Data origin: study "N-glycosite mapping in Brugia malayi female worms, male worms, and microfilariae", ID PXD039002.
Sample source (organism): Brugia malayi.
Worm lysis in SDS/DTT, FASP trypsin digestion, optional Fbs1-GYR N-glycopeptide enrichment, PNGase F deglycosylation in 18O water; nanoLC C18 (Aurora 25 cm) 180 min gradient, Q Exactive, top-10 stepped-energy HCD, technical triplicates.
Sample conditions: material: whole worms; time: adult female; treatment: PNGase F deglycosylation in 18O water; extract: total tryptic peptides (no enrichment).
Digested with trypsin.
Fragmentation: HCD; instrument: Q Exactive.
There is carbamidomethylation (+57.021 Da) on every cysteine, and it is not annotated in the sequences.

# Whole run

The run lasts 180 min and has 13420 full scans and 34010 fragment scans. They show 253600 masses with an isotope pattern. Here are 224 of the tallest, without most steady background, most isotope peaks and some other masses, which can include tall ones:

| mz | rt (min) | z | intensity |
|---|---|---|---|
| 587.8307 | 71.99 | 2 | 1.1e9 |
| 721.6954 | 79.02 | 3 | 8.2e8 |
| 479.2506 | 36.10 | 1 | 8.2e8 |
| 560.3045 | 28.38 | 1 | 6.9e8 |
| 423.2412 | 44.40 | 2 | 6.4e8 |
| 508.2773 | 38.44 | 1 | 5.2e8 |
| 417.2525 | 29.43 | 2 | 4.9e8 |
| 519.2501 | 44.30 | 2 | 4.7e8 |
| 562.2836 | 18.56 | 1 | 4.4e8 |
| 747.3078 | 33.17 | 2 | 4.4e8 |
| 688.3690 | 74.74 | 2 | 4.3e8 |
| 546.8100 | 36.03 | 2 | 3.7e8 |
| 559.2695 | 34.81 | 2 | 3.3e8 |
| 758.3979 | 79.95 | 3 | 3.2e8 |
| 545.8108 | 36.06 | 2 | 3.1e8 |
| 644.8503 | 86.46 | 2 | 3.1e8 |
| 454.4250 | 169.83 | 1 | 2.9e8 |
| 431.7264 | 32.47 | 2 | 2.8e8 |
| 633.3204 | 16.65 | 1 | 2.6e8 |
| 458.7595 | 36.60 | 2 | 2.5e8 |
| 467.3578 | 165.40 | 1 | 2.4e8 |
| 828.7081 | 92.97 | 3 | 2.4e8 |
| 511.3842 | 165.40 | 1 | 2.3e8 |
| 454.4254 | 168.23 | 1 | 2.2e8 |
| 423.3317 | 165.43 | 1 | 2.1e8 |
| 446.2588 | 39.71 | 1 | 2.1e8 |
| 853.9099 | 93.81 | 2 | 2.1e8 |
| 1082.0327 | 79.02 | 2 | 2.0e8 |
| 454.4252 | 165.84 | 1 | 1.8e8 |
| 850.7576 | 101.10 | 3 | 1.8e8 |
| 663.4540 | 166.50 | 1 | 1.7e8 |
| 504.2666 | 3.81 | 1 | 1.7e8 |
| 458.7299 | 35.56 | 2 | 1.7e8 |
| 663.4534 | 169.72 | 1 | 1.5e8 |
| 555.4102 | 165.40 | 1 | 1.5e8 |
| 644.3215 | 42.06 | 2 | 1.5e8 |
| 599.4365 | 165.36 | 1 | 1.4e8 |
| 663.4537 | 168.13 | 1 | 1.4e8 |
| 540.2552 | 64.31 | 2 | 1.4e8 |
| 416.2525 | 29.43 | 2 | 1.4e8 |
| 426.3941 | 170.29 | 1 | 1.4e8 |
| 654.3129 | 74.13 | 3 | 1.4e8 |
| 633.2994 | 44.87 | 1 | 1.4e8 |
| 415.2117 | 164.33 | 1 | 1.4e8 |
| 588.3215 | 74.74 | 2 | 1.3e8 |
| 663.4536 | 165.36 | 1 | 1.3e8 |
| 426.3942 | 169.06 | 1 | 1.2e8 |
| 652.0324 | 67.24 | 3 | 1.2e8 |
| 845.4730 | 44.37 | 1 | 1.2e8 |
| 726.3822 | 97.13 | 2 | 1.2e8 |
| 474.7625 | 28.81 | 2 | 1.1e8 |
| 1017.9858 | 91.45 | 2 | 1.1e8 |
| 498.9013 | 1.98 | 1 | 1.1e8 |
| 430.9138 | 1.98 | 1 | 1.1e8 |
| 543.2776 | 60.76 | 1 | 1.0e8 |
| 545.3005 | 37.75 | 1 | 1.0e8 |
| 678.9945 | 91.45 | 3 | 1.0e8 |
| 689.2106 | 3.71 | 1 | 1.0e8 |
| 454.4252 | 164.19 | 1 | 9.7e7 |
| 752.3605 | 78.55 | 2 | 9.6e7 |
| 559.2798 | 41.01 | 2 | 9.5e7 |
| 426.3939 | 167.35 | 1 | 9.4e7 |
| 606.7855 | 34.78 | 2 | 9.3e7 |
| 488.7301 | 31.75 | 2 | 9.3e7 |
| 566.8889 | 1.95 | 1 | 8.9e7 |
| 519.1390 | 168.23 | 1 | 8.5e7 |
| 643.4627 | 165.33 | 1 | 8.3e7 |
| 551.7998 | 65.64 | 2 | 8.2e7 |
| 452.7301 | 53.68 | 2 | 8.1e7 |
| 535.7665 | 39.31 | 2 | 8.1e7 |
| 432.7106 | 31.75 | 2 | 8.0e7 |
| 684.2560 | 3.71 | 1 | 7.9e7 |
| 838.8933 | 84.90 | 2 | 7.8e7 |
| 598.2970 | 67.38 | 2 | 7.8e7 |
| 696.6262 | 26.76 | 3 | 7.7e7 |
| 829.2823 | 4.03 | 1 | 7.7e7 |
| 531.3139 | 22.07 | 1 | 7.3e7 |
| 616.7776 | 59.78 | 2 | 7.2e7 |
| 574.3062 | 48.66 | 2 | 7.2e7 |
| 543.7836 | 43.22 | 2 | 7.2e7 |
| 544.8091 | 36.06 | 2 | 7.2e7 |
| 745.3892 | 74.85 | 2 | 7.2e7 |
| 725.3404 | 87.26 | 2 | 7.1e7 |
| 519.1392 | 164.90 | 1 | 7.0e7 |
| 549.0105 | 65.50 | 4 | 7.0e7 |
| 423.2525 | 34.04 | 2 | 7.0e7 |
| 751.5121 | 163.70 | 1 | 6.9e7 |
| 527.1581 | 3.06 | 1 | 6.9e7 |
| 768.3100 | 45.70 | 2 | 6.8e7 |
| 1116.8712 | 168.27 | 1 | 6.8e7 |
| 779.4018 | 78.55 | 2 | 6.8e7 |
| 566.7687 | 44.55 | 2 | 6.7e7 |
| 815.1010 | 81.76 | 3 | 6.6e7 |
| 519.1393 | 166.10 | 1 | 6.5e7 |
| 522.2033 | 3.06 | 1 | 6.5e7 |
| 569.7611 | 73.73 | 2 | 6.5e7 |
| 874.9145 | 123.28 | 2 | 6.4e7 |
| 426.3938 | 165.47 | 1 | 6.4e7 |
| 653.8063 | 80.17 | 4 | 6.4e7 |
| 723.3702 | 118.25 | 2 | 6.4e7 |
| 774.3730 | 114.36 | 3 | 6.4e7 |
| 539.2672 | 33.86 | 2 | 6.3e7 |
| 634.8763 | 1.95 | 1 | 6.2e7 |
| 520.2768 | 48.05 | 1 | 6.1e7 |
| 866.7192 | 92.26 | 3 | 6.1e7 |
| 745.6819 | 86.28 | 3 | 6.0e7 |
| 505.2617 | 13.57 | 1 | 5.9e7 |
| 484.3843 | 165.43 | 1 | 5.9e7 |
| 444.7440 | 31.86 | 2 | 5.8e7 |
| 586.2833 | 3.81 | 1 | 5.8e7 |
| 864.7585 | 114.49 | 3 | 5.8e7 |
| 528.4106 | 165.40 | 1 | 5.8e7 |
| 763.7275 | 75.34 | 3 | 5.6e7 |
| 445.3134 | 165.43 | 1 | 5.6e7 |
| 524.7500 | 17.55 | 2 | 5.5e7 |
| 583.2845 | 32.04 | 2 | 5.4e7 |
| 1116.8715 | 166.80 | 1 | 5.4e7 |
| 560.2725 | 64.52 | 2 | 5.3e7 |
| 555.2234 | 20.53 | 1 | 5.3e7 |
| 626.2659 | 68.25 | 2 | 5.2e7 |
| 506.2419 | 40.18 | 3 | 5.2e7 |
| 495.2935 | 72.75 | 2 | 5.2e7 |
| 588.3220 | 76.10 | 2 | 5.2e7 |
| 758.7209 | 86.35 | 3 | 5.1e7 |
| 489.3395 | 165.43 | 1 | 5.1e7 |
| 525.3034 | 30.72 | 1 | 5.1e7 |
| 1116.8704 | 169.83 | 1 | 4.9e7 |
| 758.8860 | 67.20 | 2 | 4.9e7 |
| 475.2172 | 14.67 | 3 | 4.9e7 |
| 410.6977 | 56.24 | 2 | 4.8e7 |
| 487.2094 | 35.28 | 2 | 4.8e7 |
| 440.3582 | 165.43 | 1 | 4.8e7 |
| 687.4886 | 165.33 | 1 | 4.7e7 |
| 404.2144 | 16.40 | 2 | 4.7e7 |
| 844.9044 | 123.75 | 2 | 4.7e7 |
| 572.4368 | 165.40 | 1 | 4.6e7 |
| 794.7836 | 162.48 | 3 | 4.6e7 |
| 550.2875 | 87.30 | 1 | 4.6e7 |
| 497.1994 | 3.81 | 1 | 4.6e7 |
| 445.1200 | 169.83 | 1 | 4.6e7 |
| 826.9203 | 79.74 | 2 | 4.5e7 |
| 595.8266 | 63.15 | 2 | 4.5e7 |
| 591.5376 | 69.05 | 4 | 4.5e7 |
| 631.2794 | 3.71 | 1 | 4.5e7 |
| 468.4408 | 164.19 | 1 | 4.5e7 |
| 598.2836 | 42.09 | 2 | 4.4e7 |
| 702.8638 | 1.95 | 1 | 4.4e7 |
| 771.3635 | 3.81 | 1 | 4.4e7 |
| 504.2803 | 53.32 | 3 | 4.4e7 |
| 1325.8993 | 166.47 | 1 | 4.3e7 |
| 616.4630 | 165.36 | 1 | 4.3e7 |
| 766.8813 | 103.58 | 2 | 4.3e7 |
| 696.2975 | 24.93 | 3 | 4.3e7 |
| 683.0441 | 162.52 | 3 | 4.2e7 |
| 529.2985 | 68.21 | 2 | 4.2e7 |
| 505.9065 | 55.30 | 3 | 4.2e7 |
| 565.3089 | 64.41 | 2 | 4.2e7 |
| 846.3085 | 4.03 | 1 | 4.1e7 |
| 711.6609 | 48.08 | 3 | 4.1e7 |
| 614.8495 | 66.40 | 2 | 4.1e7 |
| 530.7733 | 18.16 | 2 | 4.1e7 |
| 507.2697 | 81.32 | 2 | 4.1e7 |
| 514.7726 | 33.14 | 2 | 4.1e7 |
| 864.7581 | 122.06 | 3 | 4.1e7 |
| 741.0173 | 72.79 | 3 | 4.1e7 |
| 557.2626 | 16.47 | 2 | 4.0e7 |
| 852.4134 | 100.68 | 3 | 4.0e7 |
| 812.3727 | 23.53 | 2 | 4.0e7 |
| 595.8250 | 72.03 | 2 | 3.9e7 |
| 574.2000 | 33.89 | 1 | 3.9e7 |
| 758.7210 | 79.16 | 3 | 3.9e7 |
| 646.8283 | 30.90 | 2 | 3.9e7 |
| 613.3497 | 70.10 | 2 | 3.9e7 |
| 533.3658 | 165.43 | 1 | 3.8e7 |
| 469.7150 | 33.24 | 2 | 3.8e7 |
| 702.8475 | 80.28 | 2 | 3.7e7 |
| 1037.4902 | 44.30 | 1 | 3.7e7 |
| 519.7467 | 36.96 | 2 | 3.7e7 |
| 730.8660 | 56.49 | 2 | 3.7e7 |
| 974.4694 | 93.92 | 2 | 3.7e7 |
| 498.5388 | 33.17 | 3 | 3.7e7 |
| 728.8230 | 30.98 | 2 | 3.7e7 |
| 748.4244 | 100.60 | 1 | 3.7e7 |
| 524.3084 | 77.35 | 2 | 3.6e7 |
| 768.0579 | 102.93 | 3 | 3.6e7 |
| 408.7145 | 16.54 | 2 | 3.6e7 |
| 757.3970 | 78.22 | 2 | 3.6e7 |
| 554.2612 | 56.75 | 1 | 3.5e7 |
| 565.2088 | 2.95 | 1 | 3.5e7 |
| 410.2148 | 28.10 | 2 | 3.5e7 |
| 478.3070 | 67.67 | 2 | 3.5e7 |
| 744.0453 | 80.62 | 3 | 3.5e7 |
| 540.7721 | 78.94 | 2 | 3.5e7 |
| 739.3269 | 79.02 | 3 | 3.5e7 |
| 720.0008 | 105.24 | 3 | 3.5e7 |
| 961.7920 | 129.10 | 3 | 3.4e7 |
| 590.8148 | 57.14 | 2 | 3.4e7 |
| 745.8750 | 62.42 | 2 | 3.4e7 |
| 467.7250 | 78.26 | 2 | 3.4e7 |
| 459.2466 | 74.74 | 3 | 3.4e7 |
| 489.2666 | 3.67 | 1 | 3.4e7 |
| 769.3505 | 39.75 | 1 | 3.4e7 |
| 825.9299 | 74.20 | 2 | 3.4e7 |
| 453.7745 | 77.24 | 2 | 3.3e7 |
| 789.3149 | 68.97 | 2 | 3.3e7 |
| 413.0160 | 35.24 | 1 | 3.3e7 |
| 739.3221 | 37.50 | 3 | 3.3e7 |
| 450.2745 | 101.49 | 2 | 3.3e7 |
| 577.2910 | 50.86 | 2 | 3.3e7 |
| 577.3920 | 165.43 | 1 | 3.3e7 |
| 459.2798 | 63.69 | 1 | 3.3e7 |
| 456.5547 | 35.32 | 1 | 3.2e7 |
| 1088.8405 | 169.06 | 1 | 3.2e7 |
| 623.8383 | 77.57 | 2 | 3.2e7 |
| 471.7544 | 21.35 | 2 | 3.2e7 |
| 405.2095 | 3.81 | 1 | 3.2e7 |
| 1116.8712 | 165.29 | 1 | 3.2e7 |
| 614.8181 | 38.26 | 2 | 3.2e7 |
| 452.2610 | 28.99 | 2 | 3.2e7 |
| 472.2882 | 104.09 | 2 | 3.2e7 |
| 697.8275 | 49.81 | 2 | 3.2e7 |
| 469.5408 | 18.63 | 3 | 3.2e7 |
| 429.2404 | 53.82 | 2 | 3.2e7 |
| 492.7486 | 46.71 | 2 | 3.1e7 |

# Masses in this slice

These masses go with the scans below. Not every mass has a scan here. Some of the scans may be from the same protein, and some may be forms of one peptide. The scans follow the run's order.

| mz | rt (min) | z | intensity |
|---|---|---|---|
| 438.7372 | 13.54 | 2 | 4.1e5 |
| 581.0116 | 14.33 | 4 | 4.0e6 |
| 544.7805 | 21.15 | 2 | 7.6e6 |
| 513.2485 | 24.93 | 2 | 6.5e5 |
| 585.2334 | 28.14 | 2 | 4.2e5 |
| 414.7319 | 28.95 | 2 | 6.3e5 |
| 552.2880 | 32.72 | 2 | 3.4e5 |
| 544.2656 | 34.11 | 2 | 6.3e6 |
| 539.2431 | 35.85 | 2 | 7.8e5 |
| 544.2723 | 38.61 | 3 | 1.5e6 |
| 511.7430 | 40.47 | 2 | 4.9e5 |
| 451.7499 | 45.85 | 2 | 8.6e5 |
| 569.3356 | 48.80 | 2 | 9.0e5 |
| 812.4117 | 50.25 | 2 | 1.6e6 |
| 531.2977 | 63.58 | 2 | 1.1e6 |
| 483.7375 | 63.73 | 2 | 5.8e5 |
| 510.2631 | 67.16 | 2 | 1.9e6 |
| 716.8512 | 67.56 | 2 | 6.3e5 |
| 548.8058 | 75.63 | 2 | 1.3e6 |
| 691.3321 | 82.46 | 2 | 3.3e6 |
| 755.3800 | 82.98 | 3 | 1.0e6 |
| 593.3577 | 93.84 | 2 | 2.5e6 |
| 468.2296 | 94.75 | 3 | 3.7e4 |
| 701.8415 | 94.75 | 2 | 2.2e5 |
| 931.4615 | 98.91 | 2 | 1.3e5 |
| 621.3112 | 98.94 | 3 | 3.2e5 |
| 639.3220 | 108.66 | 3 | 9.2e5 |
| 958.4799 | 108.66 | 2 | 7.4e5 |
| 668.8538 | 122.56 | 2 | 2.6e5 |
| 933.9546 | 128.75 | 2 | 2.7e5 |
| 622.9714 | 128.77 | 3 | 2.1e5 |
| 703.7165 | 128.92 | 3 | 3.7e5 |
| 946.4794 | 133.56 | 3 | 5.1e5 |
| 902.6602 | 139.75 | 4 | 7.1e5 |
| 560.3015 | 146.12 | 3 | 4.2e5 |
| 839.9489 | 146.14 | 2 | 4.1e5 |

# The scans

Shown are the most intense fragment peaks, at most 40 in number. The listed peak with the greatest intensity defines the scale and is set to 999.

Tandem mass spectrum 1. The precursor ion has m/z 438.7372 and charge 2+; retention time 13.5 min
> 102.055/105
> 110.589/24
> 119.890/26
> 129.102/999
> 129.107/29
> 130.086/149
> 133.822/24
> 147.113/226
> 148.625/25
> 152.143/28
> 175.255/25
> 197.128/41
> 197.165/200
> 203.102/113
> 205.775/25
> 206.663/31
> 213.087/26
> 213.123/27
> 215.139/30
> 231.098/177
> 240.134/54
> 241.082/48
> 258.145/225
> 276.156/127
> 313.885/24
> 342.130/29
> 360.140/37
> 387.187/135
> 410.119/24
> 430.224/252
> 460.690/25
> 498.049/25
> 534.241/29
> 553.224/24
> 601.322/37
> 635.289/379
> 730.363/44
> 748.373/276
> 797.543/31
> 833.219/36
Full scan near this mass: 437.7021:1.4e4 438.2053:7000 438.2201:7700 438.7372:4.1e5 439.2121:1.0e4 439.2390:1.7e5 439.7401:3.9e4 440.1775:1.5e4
Leading candidate: KITEEEK (confidence 98%)
Fragment assignments: 147.113 [y1], 276.156 [y2], 534.241 [y4], 635.289 [y5], 748.373 [y6], 601.322 [b5], 730.363 [b6], 129.102 [y1-H2O], 130.086 [y1-NH3], 258.145 [y2-H2O], 387.187 [y3-H2O], 430.224 [precursor-NH3²⁺], 197.128 [int. IT-H2O], 203.102 [int. TE-CO], 213.087 [int. TE-H2O], 215.139 [int. IT], 231.098 [int. TE], 342.130 [int. TEE-H2O], 360.140 [int. TEE], 102.055 [Imm-E]

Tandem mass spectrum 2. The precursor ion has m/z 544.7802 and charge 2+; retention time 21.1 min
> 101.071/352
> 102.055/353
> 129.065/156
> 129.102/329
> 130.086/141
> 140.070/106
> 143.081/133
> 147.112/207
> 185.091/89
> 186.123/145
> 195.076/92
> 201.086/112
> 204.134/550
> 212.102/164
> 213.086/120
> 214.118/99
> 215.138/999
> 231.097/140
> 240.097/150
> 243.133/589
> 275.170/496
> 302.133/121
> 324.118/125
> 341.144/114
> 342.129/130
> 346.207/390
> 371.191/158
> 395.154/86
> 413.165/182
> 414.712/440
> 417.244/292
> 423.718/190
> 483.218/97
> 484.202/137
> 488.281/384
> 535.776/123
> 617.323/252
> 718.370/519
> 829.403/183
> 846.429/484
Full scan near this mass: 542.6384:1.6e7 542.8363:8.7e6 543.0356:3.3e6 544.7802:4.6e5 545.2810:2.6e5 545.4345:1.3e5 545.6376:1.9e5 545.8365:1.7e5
Leading candidate: LEQTEAAAAGK (confidence 99%)
Fragment assignments: 147.112 [y1], 204.134 [y2], 275.170 [y3], 346.207 [y4], 417.244 [y5], 488.281 [y6], 617.323 [y7], 718.370 [y8], 846.429 [y9], 423.718 [y9²⁺], 243.133 [b2], 371.191 [b3], 129.102 [y1-H2O], 130.086 [y1-NH3], 186.123 [y2-H2O], 829.403 [y9-NH3], 414.712 [y9-H2O²⁺], 215.138 [a2], 535.776 [precursor-H2O²⁺], 129.065 [int. AG], 143.081 [int. AA], 201.086 [int. EA], 213.086 [int. TE-H2O], 214.118 [int. AAA], 231.097 [int. TE], 302.133 [int. TEA], 101.071 [Imm-Q], 102.055 [Imm-E]

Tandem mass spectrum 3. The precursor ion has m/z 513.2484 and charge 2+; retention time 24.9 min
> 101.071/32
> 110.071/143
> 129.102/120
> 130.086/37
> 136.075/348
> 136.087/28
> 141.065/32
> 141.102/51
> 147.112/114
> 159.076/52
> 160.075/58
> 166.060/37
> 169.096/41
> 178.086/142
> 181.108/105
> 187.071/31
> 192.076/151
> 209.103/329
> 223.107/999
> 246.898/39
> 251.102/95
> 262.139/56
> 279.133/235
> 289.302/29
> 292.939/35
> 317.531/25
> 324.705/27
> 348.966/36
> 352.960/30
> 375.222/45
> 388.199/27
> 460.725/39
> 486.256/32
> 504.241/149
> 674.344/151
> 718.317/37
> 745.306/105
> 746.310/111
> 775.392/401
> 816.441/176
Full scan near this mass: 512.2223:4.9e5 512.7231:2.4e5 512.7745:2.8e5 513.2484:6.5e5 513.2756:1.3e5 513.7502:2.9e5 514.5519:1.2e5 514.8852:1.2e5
Leading candidate: SYTGNQLDK (confidence 90%)
Fragment assignments: 147.112 [y1], 262.139 [y2], 375.222 [y3], 674.344 [y6], 775.392 [y7], 388.199 [y7²⁺], 251.102 [b2], 129.102 [y1-H2O], 130.086 [y1-NH3], 486.256 [y4-NH3], 460.725 [y8-H2O²⁺], 223.107 [a2], 504.241 [precursor-H2O²⁺], 141.065 [int. TG-H2O], 159.076 [int. TG], 101.071 [Imm-Q], 136.075 [Imm-Y]

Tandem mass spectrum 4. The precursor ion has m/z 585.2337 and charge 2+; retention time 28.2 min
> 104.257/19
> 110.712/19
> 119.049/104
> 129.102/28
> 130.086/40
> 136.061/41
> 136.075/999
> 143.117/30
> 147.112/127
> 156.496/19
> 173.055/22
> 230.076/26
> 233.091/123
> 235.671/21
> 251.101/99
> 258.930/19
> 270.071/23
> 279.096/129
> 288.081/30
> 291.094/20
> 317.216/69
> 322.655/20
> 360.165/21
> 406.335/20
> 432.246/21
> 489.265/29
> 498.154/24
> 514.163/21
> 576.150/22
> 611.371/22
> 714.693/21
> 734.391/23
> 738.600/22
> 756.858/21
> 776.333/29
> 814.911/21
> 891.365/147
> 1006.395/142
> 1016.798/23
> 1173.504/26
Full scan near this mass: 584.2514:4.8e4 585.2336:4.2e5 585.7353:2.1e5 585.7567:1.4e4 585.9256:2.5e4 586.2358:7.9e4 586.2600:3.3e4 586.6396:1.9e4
Leading candidate: YDDGDDGDGIK (confidence 99%)
Fragment assignments: 147.112 [y1], 317.216 [y3], 432.246 [y4], 489.265 [y5], 360.165 [y7²⁺], 776.333 [y8], 891.365 [y9], 1006.395 [y10], 279.096 [b2], 129.102 [y1-H2O], 130.086 [y1-NH3], 251.101 [a2], 173.055 [int. DG], 230.076 [int. GDG], 288.081 [int. DDG], 136.075 [Imm-Y]

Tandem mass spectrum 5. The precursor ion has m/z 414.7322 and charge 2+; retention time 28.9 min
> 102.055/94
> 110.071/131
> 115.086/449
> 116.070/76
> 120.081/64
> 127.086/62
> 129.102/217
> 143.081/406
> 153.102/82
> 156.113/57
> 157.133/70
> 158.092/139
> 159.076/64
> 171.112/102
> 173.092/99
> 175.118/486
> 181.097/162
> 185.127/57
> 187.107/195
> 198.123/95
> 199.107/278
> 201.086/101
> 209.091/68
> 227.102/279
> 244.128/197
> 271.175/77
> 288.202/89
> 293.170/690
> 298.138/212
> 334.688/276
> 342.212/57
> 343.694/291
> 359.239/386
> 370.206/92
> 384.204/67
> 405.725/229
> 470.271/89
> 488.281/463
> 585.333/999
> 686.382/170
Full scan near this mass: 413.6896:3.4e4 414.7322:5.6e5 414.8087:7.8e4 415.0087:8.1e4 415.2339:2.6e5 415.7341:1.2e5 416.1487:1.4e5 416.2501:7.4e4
Leading candidate: AATPEALR (confidence 99%)
Fragment assignments: 175.118 [y1], 288.202 [y2], 359.239 [y3], 488.281 [y4], 585.333 [y5], 293.170 [y5²⁺], 686.382 [y6], 343.694 [y6²⁺], 143.081 [b2], 244.128 [b3], 158.092 [y1-NH3], 271.175 [y2-NH3], 342.212 [y3-NH3], 470.271 [y4-H2O], 334.688 [y6-H2O²⁺], 370.206 [y7-H2O²⁺], 115.086 [a2], 405.725 [precursor-H2O²⁺], 157.133 [int. AL-CO], 171.112 [int. TP-CO], 173.092 [int. AT], 181.097 [int. TP-H2O], 185.127 [int. AL], 199.107 [int. TP], 201.086 [int. EA], 209.091 [int. PE-H2O], 227.102 [int. PE], 298.138 [int. PEA], 102.055 [Imm-E]

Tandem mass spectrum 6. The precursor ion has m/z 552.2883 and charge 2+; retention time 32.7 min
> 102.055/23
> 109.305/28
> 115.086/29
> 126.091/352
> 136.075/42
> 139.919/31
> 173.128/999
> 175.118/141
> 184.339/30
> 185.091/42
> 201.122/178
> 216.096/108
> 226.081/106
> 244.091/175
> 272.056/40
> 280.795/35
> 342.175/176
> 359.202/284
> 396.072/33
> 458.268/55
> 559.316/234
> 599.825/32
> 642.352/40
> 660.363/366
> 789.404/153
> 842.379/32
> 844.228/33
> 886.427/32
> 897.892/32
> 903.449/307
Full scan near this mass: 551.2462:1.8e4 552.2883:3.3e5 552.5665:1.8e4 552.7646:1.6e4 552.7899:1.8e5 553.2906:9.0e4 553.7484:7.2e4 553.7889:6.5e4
Leading candidate: SINETTVPSR (confidence 99%)
Fragment assignments: 175.118 [y1], 359.202 [y3], 458.268 [y4], 559.316 [y5], 660.363 [y6], 789.404 [y7], 903.449 [y8], 201.122 [b2], 342.175 [y3-NH3], 642.352 [y6-H2O], 886.427 [y8-NH3], 173.128 [a2], 185.091 [int. PS], 216.096 [int. NE-CO], 226.081 [int. NE-H2O], 244.091 [int. NE], 102.055 [Imm-E]

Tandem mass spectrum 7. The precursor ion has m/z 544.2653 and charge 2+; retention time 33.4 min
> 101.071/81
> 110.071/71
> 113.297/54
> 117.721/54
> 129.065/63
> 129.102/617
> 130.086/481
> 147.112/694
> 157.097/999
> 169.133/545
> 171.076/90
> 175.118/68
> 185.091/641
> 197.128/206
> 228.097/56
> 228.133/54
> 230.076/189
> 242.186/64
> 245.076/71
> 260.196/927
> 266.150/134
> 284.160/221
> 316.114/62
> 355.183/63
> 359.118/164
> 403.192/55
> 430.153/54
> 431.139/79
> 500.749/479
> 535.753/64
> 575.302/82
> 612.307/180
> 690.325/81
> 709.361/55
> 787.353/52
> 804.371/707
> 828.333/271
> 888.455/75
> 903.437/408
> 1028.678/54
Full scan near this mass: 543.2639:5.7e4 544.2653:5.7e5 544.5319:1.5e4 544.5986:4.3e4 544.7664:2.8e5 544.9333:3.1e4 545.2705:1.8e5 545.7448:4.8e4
Leading candidate: SPVNDEADIK (confidence 99%)
Fragment assignments: 147.112 [y1], 260.196 [y2], 575.302 [y5], 690.325 [y6], 804.371 [y7], 903.437 [y8], 500.749 [y9²⁺], 185.091 [b2], 284.160 [b3], 828.333 [b8], 129.102 [y1-H2O], 130.086 [y1-NH3], 242.186 [y2-H2O], 266.150 [b3-H2O], 157.097 [a2], 535.753 [precursor-NH3²⁺], 169.133 [int. PV-CO], 197.128 [int. PV], 230.076 [int. ND], 245.076 [int. DE], 316.114 [int. DEA], 359.118 [int. NDE], 430.153 [int. NDEA], 431.139 [int. DEAD]

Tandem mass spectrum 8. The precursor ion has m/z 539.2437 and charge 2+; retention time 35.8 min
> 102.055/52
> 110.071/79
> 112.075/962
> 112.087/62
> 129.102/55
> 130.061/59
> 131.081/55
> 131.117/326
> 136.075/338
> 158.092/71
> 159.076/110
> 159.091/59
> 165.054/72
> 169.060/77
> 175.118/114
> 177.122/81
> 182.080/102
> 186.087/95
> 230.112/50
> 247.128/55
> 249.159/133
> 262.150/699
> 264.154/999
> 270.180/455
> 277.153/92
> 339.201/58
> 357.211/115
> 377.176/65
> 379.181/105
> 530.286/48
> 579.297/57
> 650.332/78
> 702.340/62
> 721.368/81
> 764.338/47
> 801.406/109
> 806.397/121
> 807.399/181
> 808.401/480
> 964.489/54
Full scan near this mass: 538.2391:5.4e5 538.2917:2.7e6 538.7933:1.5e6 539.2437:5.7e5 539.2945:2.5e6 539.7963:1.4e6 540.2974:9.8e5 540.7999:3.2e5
Leading candidate: GQQMWDNAK (confidence 90%)
Fragment assignments: 764.338 [y6], 186.087 [b2], 129.102 [y1-H2O], 169.060 [b2-NH3], 158.092 [a2], 159.091 [Imm-W]

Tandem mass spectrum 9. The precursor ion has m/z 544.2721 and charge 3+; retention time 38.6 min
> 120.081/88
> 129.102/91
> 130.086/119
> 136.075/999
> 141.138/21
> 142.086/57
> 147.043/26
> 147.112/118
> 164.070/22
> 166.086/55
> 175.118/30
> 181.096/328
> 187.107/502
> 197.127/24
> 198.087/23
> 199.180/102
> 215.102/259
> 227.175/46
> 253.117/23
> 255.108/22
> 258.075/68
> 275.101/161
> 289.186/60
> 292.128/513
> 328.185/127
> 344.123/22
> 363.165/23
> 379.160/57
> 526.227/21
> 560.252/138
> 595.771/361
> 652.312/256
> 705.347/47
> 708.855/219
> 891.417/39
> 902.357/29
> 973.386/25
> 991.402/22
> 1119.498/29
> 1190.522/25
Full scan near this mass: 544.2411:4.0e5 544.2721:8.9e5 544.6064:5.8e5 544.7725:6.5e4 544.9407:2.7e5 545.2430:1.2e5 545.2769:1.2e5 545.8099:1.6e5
Leading candidate: DVIIAGGSAGDRDDAAK (confidence 90%)
Fragment assignments: 147.112 [y1], 289.186 [y3], 1119.498 [y12], 560.252 [y12²⁺], 595.771 [y13²⁺], 652.312 [y14²⁺], 708.855 [y15²⁺], 215.102 [b2], 328.185 [b3], 129.102 [y1-H2O], 130.086 [y1-NH3], 187.107 [a2], 199.180 [int. II-CO], 227.175 [int. II]

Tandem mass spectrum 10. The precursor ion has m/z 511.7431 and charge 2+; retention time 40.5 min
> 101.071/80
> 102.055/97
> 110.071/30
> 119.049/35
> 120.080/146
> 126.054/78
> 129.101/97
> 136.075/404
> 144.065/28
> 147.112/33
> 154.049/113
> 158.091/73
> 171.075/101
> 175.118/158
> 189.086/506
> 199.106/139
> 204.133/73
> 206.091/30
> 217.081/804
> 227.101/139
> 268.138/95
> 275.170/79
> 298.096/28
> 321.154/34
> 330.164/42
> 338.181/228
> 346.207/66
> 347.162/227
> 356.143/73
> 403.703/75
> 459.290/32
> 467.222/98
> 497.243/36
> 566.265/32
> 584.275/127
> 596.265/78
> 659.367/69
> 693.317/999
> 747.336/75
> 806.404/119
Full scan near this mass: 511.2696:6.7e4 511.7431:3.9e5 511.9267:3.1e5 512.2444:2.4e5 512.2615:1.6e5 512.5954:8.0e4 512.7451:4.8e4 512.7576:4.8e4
Leading candidate: SEIPEEYR (confidence 99%)
Fragment assignments: 175.118 [y1], 338.181 [y2], 467.222 [y3], 596.265 [y4], 693.317 [y5], 347.162 [y5²⁺], 806.404 [y6], 403.703 [y6²⁺], 217.081 [b2], 330.164 [b3], 158.091 [y1-NH3], 321.154 [y2-NH3], 189.086 [a2], 199.106 [int. PE-CO], 227.101 [int. PE], 356.143 [int. PEE], 102.055 [Imm-E], 136.075 [Imm-Y]

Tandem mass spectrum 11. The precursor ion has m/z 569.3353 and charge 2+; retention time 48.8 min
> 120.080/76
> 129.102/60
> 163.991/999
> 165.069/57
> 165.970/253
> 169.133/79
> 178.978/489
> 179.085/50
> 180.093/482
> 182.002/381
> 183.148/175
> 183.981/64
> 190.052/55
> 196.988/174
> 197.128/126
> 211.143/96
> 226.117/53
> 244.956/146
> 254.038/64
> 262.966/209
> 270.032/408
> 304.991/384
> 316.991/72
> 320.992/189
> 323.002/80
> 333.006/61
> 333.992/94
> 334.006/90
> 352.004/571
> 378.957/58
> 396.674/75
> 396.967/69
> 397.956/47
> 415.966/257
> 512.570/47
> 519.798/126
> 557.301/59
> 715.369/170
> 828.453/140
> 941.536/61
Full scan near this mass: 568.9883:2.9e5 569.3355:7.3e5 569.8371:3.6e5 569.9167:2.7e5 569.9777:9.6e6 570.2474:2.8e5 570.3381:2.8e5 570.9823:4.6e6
Leading candidate: VPIIGTGPQQK (confidence 90%)
Fragment assignments: 557.301 [y5], 715.369 [y7], 828.453 [y8], 941.536 [y9], 519.798 [y10²⁺], 197.128 [b2], 129.102 [y1-H2O], 169.133 [a2]

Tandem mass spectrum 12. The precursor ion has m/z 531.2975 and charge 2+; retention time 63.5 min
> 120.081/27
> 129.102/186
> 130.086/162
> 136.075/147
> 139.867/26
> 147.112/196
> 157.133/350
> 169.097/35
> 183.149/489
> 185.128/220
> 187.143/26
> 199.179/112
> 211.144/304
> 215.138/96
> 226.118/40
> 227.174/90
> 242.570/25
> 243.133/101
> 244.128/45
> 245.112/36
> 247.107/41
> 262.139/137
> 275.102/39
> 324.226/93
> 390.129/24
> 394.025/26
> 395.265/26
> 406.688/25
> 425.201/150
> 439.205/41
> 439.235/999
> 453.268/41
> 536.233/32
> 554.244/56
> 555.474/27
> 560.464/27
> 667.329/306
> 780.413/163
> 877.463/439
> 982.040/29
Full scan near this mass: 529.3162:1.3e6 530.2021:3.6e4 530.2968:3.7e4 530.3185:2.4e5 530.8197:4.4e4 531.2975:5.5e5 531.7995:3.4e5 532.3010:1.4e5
Leading candidate: IAPLLEYDK (confidence 99%)
Fragment assignments: 147.112 [y1], 262.139 [y2], 425.201 [y3], 554.244 [y4], 667.329 [y5], 780.413 [y6], 877.463 [y7], 439.235 [y7²⁺], 185.128 [b2], 395.265 [b4], 129.102 [y1-H2O], 130.086 [y1-NH3], 244.128 [y2-H2O], 245.112 [y2-NH3], 536.233 [y4-H2O], 157.133 [a2], 169.097 [int. AP], 183.149 [int. PL-CO], 199.179 [int. LL-CO], 211.144 [int. PL], 215.138 [int. LE-CO], 227.174 [int. LL], 243.133 [int. LE], 324.226 [int. PLL], 453.268 [int. PLLE], 136.075 [Imm-Y]

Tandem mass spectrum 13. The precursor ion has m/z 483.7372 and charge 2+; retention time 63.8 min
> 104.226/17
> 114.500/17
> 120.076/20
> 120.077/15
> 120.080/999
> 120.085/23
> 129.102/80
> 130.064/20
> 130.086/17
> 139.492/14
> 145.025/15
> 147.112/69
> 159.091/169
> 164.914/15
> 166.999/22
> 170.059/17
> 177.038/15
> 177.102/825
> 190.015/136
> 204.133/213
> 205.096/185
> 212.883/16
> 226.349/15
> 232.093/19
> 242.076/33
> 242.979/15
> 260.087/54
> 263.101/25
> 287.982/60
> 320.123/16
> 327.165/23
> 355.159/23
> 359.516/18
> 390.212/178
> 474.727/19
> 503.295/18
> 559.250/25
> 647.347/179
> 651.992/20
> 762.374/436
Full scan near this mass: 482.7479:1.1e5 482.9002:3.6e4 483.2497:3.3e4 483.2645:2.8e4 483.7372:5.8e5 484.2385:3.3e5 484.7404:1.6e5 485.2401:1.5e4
Leading candidate: GFDGSIWGK (confidence 99%)
Fragment assignments: 147.112 [y1], 204.133 [y2], 390.212 [y3], 503.295 [y4], 647.347 [y6], 762.374 [y7], 205.096 [b2], 320.123 [b3], 129.102 [y1-H2O], 130.086 [y1-NH3], 559.250 [b6-H2O], 177.102 [a2], 474.727 [precursor-H2O²⁺], 242.076 [int. DGS-H2O], 260.087 [int. DGS], 263.101 [int. FD], 120.080 [Imm-F], 159.091 [Imm-W]

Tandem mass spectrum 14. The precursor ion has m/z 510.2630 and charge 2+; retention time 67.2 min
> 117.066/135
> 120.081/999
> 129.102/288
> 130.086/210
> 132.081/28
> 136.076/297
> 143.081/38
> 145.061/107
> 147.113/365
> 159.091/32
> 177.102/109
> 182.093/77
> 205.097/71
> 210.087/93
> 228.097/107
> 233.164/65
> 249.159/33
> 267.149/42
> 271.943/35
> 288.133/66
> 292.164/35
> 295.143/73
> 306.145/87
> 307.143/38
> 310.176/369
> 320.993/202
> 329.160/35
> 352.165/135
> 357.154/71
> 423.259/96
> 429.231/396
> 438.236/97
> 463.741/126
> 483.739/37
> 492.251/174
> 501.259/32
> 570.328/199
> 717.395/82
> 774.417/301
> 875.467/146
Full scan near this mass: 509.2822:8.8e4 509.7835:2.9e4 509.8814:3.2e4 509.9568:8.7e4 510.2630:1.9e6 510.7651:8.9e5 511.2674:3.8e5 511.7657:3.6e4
Leading candidate: GSTGFFIYK (confidence 99%)
Fragment assignments: 147.113 [y1], 310.176 [y2], 423.259 [y3], 570.328 [y4], 717.395 [y5], 774.417 [y6], 875.467 [y7], 438.236 [y7²⁺], 145.061 [b2], 129.102 [y1-H2O], 130.086 [y1-NH3], 292.164 [y2-H2O], 429.231 [y7-H2O²⁺], 228.097 [b3-H2O], 117.066 [a2], 501.259 [precursor-H2O²⁺], 177.102 [int. GF-CO], 205.097 [int. GF], 267.149 [int. FF-CO], 288.133 [int. TGF-H2O], 295.143 [int. FF], 306.145 [int. TGF], 352.165 [int. GFF], 120.081 [Imm-F], 136.076 [Imm-Y]

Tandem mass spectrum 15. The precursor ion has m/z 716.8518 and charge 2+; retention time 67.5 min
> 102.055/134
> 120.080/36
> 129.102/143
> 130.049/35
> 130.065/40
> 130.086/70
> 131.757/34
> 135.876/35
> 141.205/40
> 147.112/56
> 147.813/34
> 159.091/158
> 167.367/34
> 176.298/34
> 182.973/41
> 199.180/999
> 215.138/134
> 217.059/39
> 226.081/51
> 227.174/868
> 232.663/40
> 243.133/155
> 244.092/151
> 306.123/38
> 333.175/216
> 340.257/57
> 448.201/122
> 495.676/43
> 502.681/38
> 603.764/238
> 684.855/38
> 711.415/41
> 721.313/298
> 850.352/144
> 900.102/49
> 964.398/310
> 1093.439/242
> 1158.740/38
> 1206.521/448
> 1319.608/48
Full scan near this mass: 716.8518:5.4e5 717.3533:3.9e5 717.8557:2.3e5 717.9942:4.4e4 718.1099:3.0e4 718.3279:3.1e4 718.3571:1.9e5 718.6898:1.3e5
Leading candidate: ILLENESWDGEK (confidence 99%)
Fragment assignments: 147.112 [y1], 333.175 [y3], 448.201 [y4], 721.313 [y6], 850.352 [y7], 964.398 [y8], 1093.439 [y9], 1206.521 [y10], 603.764 [y10²⁺], 1319.608 [y11], 227.174 [b2], 340.257 [b3], 129.102 [y1-H2O], 130.086 [y1-NH3], 199.180 [a2], 215.138 [int. LE-CO], 226.081 [int. EN-H2O], 243.133 [int. LE], 244.092 [int. EN], 102.055 [Imm-E], 159.091 [Imm-W]

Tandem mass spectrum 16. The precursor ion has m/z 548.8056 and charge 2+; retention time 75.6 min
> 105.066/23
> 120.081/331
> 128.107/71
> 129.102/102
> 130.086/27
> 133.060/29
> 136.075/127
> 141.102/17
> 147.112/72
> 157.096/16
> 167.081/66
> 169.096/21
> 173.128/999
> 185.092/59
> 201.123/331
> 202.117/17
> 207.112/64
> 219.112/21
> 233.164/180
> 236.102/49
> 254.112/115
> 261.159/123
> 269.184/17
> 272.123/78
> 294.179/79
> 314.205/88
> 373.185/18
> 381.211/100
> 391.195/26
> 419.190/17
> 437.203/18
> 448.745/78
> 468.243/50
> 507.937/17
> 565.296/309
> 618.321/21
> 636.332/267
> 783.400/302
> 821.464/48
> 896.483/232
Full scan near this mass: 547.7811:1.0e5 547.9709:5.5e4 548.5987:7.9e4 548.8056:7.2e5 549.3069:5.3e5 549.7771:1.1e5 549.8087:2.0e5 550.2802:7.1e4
Leading candidate: SIIFAPSSFK (confidence 99%)
Fragment assignments: 147.112 [y1], 294.179 [y2], 381.211 [y3], 468.243 [y4], 565.296 [y5], 636.332 [y6], 783.400 [y7], 896.483 [y8], 448.745 [y8²⁺], 201.123 [b2], 314.205 [b3], 129.102 [y1-H2O], 130.086 [y1-NH3], 618.321 [y6-H2O], 173.128 [a2], 141.102 [int. AP-CO], 157.096 [int. PS-CO], 167.081 [int. PS-H2O], 169.096 [int. AP], 185.092 [int. PS], 219.112 [int. FA], 233.164 [int. IF-CO], 254.112 [int. PSS-H2O], 261.159 [int. IF], 272.123 [int. PSS], 419.190 [int. PSSF], 120.081 [Imm-F]

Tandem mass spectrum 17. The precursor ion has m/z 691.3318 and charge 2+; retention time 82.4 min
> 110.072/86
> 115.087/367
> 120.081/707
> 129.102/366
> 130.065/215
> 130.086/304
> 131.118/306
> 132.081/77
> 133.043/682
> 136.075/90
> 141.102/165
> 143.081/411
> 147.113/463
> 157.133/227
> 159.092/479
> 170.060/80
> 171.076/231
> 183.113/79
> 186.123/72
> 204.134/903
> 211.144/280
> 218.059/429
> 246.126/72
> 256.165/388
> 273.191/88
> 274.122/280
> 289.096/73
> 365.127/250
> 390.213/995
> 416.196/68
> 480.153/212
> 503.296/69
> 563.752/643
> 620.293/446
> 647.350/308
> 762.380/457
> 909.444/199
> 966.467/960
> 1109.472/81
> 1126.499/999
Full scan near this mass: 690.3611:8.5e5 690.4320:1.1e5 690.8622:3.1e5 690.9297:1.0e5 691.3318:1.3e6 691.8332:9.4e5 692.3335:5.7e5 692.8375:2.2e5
Relative to scan 13, the neutral mass is about 415.19 Da heavier. Shared peaks include scan 13's y1, y2, y3, y4, y6 and y7.
Leading candidate: AAICGFDGSIWGK (confidence 99%)
Fragment assignments: 147.113 [y1], 204.134 [y2], 390.213 [y3], 503.296 [y4], 647.350 [y6], 762.380 [y7], 909.444 [y8], 966.467 [y9], 1126.499 [y10], 563.752 [y10²⁺], 143.081 [b2], 256.165 [b3], 416.196 [b4], 129.102 [y1-H2O], 130.086 [y1-NH3], 186.123 [y2-H2O], 1109.472 [y10-NH3], 115.087 [a2], 218.059 [int. CG], 246.126 [int. IC-CO], 274.122 [int. IC], 365.127 [int. CGF], 480.153 [int. CGFD], 120.081 [Imm-F], 133.043 [Imm-C(cam)], 159.092 [Imm-W]

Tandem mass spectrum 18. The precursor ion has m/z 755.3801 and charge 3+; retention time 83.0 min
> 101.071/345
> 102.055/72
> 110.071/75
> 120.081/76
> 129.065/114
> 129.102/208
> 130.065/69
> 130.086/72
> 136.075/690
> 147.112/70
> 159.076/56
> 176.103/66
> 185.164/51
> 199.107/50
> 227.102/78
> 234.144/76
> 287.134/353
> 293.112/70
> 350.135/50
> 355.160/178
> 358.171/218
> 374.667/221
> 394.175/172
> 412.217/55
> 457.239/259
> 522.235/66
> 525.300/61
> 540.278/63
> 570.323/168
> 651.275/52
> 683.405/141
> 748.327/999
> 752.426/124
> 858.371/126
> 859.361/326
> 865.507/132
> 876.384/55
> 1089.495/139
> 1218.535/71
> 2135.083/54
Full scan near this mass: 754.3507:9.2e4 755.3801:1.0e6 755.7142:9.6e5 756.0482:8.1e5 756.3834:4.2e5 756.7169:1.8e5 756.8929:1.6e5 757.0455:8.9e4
Leading candidate: TGQAVIISIYEGGVQPEQCSK (confidence 99%)
Fragment assignments: 147.112 [y1], 234.144 [y2], 394.175 [y3], 522.235 [y4], 651.275 [y5], 748.327 [y6], 374.667 [y6²⁺], 876.384 [y7], 1089.495 [y10], 1218.535 [y11], 159.076 [b2], 287.134 [b3], 358.171 [b4], 457.239 [b5], 570.323 [b6], 683.405 [b7], 129.102 [y1-H2O], 130.086 [y1-NH3], 858.371 [y7-H2O], 859.361 [y7-NH3], 752.426 [b8-H2O], 865.507 [b9-H2O], 199.107 [int. PE-CO], 227.102 [int. PE], 293.112 [int. YE], 350.135 [int. YEG], 355.160 [int. QPE], 101.071 [Imm-Q], 102.055 [Imm-E], 136.075 [Imm-Y]

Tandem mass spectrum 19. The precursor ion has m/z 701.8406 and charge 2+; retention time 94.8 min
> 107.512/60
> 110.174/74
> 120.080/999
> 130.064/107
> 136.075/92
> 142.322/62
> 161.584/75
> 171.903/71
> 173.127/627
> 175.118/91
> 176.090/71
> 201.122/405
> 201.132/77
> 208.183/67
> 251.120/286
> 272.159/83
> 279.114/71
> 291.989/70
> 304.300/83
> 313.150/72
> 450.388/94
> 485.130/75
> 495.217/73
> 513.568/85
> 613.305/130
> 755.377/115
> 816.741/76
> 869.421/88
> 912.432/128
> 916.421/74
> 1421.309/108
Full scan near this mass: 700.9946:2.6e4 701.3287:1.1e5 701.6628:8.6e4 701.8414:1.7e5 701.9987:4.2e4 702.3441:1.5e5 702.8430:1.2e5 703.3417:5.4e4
Leading candidate: SLADFNAAFGSFR (confidence 90%)
Fragment assignments: 175.118 [y1], 613.305 [y5], 755.377 [y7], 869.421 [y8], 201.122 [b2], 272.159 [b3], 173.127 [a2], 120.080 [Imm-F]

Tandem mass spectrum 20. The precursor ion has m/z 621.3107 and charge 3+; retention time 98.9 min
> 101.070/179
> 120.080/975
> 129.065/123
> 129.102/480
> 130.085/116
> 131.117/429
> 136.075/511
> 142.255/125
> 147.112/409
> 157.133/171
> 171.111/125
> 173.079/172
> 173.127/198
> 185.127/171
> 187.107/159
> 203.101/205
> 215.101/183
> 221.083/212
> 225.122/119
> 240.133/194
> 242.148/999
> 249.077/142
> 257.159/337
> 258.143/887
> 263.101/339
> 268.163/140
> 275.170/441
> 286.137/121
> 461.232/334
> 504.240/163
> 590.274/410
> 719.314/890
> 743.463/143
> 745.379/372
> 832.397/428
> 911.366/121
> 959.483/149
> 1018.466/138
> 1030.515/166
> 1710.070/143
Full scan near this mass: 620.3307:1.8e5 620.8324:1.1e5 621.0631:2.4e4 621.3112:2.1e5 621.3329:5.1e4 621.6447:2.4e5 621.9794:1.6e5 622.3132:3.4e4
Leading candidate: LQIGAFDVDAIEEADQK (confidence 99%)
Fragment assignments: 147.112 [y1], 275.170 [y2], 461.232 [y4], 590.274 [y5], 719.314 [y6], 832.397 [y7], 1018.466 [y9], 242.148 [b2], 745.379 [b7], 959.483 [b9], 1030.515 [b10], 129.102 [y1-H2O], 130.085 [y1-NH3], 257.159 [y2-H2O], 258.143 [y2-NH3], 225.122 [b2-NH3], 129.065 [int. GA], 157.133 [int. AI-CO], 171.111 [int. IG], 185.127 [int. AI], 187.107 [int. DV-CO], 215.101 [int. DV], 263.101 [int. FD], 286.137 [int. VDA], 101.070 [Imm-Q], 120.080 [Imm-F]

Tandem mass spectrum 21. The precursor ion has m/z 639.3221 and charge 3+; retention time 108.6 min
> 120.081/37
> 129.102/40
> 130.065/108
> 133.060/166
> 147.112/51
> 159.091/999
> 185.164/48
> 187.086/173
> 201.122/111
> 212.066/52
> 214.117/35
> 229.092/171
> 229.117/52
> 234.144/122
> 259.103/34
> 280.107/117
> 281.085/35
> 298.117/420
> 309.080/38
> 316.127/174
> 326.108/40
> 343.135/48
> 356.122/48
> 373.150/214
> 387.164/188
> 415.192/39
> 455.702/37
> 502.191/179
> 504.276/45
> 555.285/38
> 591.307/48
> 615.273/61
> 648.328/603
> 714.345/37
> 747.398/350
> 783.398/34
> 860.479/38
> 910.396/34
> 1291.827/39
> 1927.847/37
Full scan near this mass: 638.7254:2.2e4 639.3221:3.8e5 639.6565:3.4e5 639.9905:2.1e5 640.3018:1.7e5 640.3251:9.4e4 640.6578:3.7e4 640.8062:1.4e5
Leading candidate: [Acetyl]-SWADLVNNNLVGSGNVSK (confidence 99%)
Fragment assignments: 147.112 [y1], 234.144 [y2], 504.276 [y5], 591.307 [y6], 648.328 [y7], 747.398 [y8], 860.479 [y9], 316.127 [b2], 387.164 [b3], 502.191 [b4], 615.273 [b5], 714.345 [b6], 129.102 [y1-H2O], 298.117 [b2-H2O], 201.122 [int. DL-CO], 214.117 [int. VN], 229.092 [int. NN], 229.117 [int. DL], 259.103 [int. SGN], 343.135 [int. NNN], 373.150 [int. WAD], 159.091 [Imm-W]

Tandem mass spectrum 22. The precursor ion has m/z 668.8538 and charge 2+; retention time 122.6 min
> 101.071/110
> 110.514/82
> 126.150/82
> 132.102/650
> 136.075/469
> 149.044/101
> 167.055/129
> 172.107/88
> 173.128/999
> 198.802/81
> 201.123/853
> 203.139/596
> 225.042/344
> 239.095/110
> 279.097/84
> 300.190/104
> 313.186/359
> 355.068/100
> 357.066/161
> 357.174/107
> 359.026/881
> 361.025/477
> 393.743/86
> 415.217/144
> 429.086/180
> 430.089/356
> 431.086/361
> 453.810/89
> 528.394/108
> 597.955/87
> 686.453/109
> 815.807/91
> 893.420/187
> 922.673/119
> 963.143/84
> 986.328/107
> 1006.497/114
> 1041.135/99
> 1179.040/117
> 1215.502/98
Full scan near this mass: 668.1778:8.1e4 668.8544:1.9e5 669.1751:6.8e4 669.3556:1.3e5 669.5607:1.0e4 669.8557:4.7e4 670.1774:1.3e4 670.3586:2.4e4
Leading candidate: SLVDSLYDIQAL (confidence 99%)
Fragment assignments: 132.102 [y1], 203.139 [y2], 201.123 [b2], 300.190 [b3], 415.217 [b4], 893.420 [b8], 1006.497 [b9], 313.186 [y3-H2O], 173.128 [a2], 279.097 [int. YD], 357.174 [int. DIQ], 101.071 [Imm-Q], 136.075 [Imm-Y]

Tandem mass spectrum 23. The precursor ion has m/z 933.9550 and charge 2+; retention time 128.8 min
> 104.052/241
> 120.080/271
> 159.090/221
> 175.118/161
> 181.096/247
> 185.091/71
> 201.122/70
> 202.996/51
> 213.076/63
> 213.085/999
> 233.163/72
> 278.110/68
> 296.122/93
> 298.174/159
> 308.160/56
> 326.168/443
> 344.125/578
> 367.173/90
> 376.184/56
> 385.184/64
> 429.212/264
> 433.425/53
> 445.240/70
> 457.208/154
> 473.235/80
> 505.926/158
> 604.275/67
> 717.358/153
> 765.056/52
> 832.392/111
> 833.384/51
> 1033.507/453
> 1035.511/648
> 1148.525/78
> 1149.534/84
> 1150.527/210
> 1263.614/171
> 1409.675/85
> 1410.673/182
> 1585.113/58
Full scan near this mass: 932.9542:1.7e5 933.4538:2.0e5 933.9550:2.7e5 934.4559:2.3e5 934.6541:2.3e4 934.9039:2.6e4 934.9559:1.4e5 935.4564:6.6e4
Leading candidate: MPDIFLDPTWIETMR at M+2 (confidence 90%)
Fragment assignments: 175.118 [y1], 1033.507 [y8], 1148.525 [y9], 344.125 [b3], 457.208 [b4], 604.275 [b5], 717.358 [b6], 832.392 [b7], 429.212 [a4], 326.168 [int. PDI], 367.173 [int. PTW-H2O], 376.184 [int. DIF], 385.184 [int. PTW], 473.235 [int. PDIF], 104.052 [Imm-M], 120.080 [Imm-F], 159.090 [Imm-W], 1149.534 [y9 M+1], 1150.527 [y9 M+2]

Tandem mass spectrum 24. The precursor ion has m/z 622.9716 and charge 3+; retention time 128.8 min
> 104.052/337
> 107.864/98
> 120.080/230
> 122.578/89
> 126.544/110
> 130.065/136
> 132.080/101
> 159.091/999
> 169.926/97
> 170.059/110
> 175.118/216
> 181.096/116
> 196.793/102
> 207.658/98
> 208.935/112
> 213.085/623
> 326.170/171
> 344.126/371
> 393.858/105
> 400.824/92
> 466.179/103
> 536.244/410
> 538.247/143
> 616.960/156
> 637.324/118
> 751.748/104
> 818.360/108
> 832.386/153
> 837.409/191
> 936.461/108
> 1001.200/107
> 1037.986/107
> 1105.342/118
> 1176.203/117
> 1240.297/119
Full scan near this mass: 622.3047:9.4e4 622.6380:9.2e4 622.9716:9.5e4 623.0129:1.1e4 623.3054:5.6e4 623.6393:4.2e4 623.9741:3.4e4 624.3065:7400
Leading candidate: MPDIFLDPTWIETMR at M+2 (confidence 70%)
Fragment assignments: 175.118 [y1], 536.244 [y4], 936.461 [y7], 344.126 [b3], 832.386 [b7], 213.085 [int. PD], 326.170 [int. PDI], 104.052 [Imm-M], 120.080 [Imm-F], 159.091 [Imm-W]

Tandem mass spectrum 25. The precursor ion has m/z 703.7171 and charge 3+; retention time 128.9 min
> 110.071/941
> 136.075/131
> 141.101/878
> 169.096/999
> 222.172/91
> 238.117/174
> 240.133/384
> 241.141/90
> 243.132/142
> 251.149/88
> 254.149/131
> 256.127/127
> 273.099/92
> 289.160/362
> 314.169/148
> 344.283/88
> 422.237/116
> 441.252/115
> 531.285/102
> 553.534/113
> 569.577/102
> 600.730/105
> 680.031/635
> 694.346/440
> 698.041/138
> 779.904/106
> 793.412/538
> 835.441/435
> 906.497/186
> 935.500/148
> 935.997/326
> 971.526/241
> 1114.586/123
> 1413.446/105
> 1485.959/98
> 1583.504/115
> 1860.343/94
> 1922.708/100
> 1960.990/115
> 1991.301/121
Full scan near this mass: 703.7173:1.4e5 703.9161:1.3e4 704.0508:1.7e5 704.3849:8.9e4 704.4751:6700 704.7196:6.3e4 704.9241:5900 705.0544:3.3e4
Leading candidate: APASLLEALEAHLVYLEGGR (confidence 90%)
Fragment assignments: 289.160 [y3], 531.285 [y5], 694.346 [y6], 793.412 [y7], 906.497 [y8], 1114.586 [y10], 835.441 [y15²⁺], 935.500 [y17²⁺], 680.031 [y19³⁺], 169.096 [b2], 240.133 [b3], 422.237 [b5-H2O], 141.101 [a2], 698.041 [precursor-NH3³⁺], 238.117 [int. PAS-H2O], 243.132 [int. LE], 251.149 [int. HL], 256.127 [int. PAS], 314.169 [int. LEA], 110.071 [Imm-H], 136.075 [Imm-Y], 935.997 [y17²⁺ M+1]

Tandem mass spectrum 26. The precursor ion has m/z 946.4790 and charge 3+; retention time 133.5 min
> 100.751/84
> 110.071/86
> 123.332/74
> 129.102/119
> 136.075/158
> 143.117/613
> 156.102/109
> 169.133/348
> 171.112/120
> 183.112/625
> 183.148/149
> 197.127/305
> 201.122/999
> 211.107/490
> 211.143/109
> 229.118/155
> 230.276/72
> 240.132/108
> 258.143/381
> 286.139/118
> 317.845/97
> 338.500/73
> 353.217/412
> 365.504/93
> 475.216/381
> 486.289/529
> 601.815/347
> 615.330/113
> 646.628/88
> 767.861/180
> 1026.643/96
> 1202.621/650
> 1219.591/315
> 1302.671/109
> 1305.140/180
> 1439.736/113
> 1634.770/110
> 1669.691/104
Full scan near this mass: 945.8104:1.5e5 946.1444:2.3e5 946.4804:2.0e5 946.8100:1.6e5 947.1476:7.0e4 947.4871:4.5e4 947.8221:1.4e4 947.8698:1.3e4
Leading candidate: EVGIEFMDLYSHLVPVYDIEPLEK at M+2 (confidence 90%)
Fragment assignments: 486.289 [y4], 615.330 [y5], 1202.621 [y10], 601.815 [y10²⁺], 229.118 [b2], 286.139 [b3], 767.861 [b13²⁺], 129.102 [y1-H2O], 211.107 [b2-H2O], 201.122 [a2], 258.143 [a3], 143.117 [int. GI-CO], 169.133 [int. VP-CO], 171.112 [int. GI], 183.148 [int. PL-CO], 197.127 [int. VP], 211.143 [int. PL], 475.216 [int. PVYD], 110.071 [Imm-H], 136.075 [Imm-Y]

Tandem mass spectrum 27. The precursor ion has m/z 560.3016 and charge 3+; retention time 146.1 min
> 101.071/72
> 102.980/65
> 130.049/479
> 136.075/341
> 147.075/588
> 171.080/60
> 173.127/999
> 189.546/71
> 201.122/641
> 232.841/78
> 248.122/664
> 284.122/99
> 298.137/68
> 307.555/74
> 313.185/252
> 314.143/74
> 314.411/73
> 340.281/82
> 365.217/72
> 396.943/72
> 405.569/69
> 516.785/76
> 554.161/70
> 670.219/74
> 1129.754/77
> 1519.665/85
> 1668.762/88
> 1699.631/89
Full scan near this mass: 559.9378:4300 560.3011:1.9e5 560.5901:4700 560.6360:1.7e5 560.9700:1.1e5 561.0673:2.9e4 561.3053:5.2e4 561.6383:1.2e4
Leading candidate: SLVDSLYDIQALITQ (confidence 60%)
Fragment assignments: 147.075 [y1], 248.122 [y2], 201.122 [b2], 130.049 [y1-NH3], 173.127 [a2], 313.185 [int. IQA], 101.071 [Imm-Q], 136.075 [Imm-Y]

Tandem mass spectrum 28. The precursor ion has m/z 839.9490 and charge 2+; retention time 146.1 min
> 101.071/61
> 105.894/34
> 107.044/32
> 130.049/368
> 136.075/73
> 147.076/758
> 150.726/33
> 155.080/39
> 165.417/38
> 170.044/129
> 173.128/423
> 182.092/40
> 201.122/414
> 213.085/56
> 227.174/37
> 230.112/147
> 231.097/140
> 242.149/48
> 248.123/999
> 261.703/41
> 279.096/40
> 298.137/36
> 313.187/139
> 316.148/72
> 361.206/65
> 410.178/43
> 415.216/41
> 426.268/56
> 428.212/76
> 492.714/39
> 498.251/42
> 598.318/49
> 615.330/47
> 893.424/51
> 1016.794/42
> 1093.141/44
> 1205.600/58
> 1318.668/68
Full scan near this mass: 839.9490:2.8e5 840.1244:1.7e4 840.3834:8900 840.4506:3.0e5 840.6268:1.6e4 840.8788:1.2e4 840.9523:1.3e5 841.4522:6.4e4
Compared with scan 22, this peptide measures about 342.19 Da heavier. Recurring here: that scan's b2, b4 and b8.
Leading candidate: SLVDSLYDIQALITQ (confidence 98%)
Fragment assignments: 147.076 [y1], 248.123 [y2], 361.206 [y3], 201.122 [b2], 415.216 [b4], 615.330 [b6], 893.424 [b8], 1205.600 [b11], 130.049 [y1-NH3], 230.112 [y2-H2O], 231.097 [y2-NH3], 173.128 [a2], 227.174 [int. LI], 242.149 [int. IQ], 279.096 [int. YD], 298.137 [int. DSL-H2O], 313.187 [int. IQA], 316.148 [int. DSL], 426.268 [int. IQAL], 428.212 [int. DIQA], 101.071 [Imm-Q], 136.075 [Imm-Y]

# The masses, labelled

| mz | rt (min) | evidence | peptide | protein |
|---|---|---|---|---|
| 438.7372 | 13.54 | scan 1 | KITEEEK | bma-rpl-13 |
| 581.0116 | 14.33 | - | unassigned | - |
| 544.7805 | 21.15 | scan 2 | LEQTEAAAAGK | Profilin (A0A5S6PF87) |
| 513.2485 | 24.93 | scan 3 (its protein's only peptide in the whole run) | SYTGNQLDK | Bm5052 (A0A0H5SAF5) (rests on one peptide) |
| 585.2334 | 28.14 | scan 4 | YDDGDDGDGIK | Bm9154 (A0A0K0JYA7) |
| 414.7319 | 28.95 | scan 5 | AATPEALR | bma-cha-1 |
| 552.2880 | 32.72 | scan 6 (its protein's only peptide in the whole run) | SINETTVPSR | Bm3172 (A0A0K0J943) (rests on one peptide) |
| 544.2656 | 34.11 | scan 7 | SPVNDEADIK | bma-rpn-6.1 |
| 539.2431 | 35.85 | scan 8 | GQQMWDNAK | bma-cha-1 |
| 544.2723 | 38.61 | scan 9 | DVIIAGGSAGDRDDAAK | bma-cha-1 |
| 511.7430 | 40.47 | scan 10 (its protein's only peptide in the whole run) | SEIPEEYR | Bma-chch-3 (rests on one peptide) |
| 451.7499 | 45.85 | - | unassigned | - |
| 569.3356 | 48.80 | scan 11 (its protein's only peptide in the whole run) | VPIIGTGPQQK | Sugar transporter SWEET (A0A0K0JH50) (rests on one peptide) |
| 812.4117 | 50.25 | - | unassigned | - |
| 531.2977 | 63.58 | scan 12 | IAPLLEYDK | Bm9154 (A0A0K0JYA7) |
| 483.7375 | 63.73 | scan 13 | GFDGSIWGK | Profilin (A0A5S6PF87) |
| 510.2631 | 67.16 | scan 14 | GSTGFFIYK | Profilin (A0A5S6PF87) |
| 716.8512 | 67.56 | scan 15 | ILLENESWDGEK | Pre-mRNA splicing factor PRP8, putative (A0A5S6PAX0) |
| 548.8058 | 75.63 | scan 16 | SIIFAPSSFK | bma-cha-1 |
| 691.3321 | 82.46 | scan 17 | AAICGFDGSIWGK | Profilin (A0A5S6PF87) |
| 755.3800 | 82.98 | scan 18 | TGQAVIISIYEGGVQPEQCSK | Profilin (A0A5S6PF87) |
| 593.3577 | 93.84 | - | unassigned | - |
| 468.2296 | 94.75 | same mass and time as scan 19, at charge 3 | SLADFNAAFGSFR | bma-rpn-6.1 |
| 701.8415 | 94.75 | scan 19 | SLADFNAAFGSFR | bma-rpn-6.1 |
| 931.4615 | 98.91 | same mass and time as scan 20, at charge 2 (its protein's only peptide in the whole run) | LQIGAFDVDAIEEADQK | Sulfhydryl oxidase (A0A4E9F028) (rests on one peptide) |
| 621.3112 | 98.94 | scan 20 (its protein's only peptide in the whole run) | LQIGAFDVDAIEEADQK | Sulfhydryl oxidase (A0A4E9F028) (rests on one peptide) |
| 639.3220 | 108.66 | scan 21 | [Acetyl]-SWADLVNNNLVGSGNVSK | Profilin (A0A5S6PF87) |
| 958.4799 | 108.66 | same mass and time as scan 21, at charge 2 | [Acetyl]-SWADLVNNNLVGSGNVSK | Profilin (A0A5S6PF87) |
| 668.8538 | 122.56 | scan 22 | SLVDSLYDIQAL | bma-cha-1 |
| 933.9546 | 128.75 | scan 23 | MPDIFLDPTWIETMR at M+2 | bma-cha-1 |
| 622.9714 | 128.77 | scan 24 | MPDIFLDPTWIETMR at M+2 (uncertain) | bma-cha-1, if the peptide is right |
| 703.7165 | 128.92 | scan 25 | APASLLEALEAHLVYLEGGR | Bma-unc-11 |
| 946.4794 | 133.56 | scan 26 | EVGIEFMDLYSHLVPVYDIEPLEK at M+2 | Pre-mRNA splicing factor PRP8, putative (A0A5S6PAX0) |
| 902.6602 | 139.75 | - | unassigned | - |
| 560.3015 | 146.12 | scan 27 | SLVDSLYDIQALITQ (uncertain) | bma-cha-1, if the peptide is right |
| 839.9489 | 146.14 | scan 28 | SLVDSLYDIQALITQ | bma-cha-1 |

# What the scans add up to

- Scans 2, 13, 14, 17, 18 and 21: 6 peptides of Profilin (A0A5S6PF87). These scans cover residues 2-32, 38-48 and 83-112 of its 174 residues.
- Scans 4 and 12: 2 peptides of Bm9154 (Bm9154, A0A0K0JYA7). These scans cover residues 47-66 of its 109 residues.
- Scans 5, 8, 9, 16, 22, 23 and 28: 7 peptides of Choline O-acetyltransferase (bma-cha-1, A0A0H5SEW5). These scans cover residues 263-279, 388-396, 492-499, 561-575, 614-623 and 636-650 of its 650 residues. Scans 24 and 27 may belong here too.
- Scans 7 and 19: 2 peptides of BMA-RPN-6.1 (bma-rpn-6.1, A0A0J9Y1C9). These scans cover residues 51-60 and 316-328 of its 440 residues.
- Scans 15 and 26: 2 peptides of Pre-mRNA splicing factor PRP8, putative (A0A5S6PAX0). These scans cover residues 908-931 and 2215-2226 of its 2353 residues.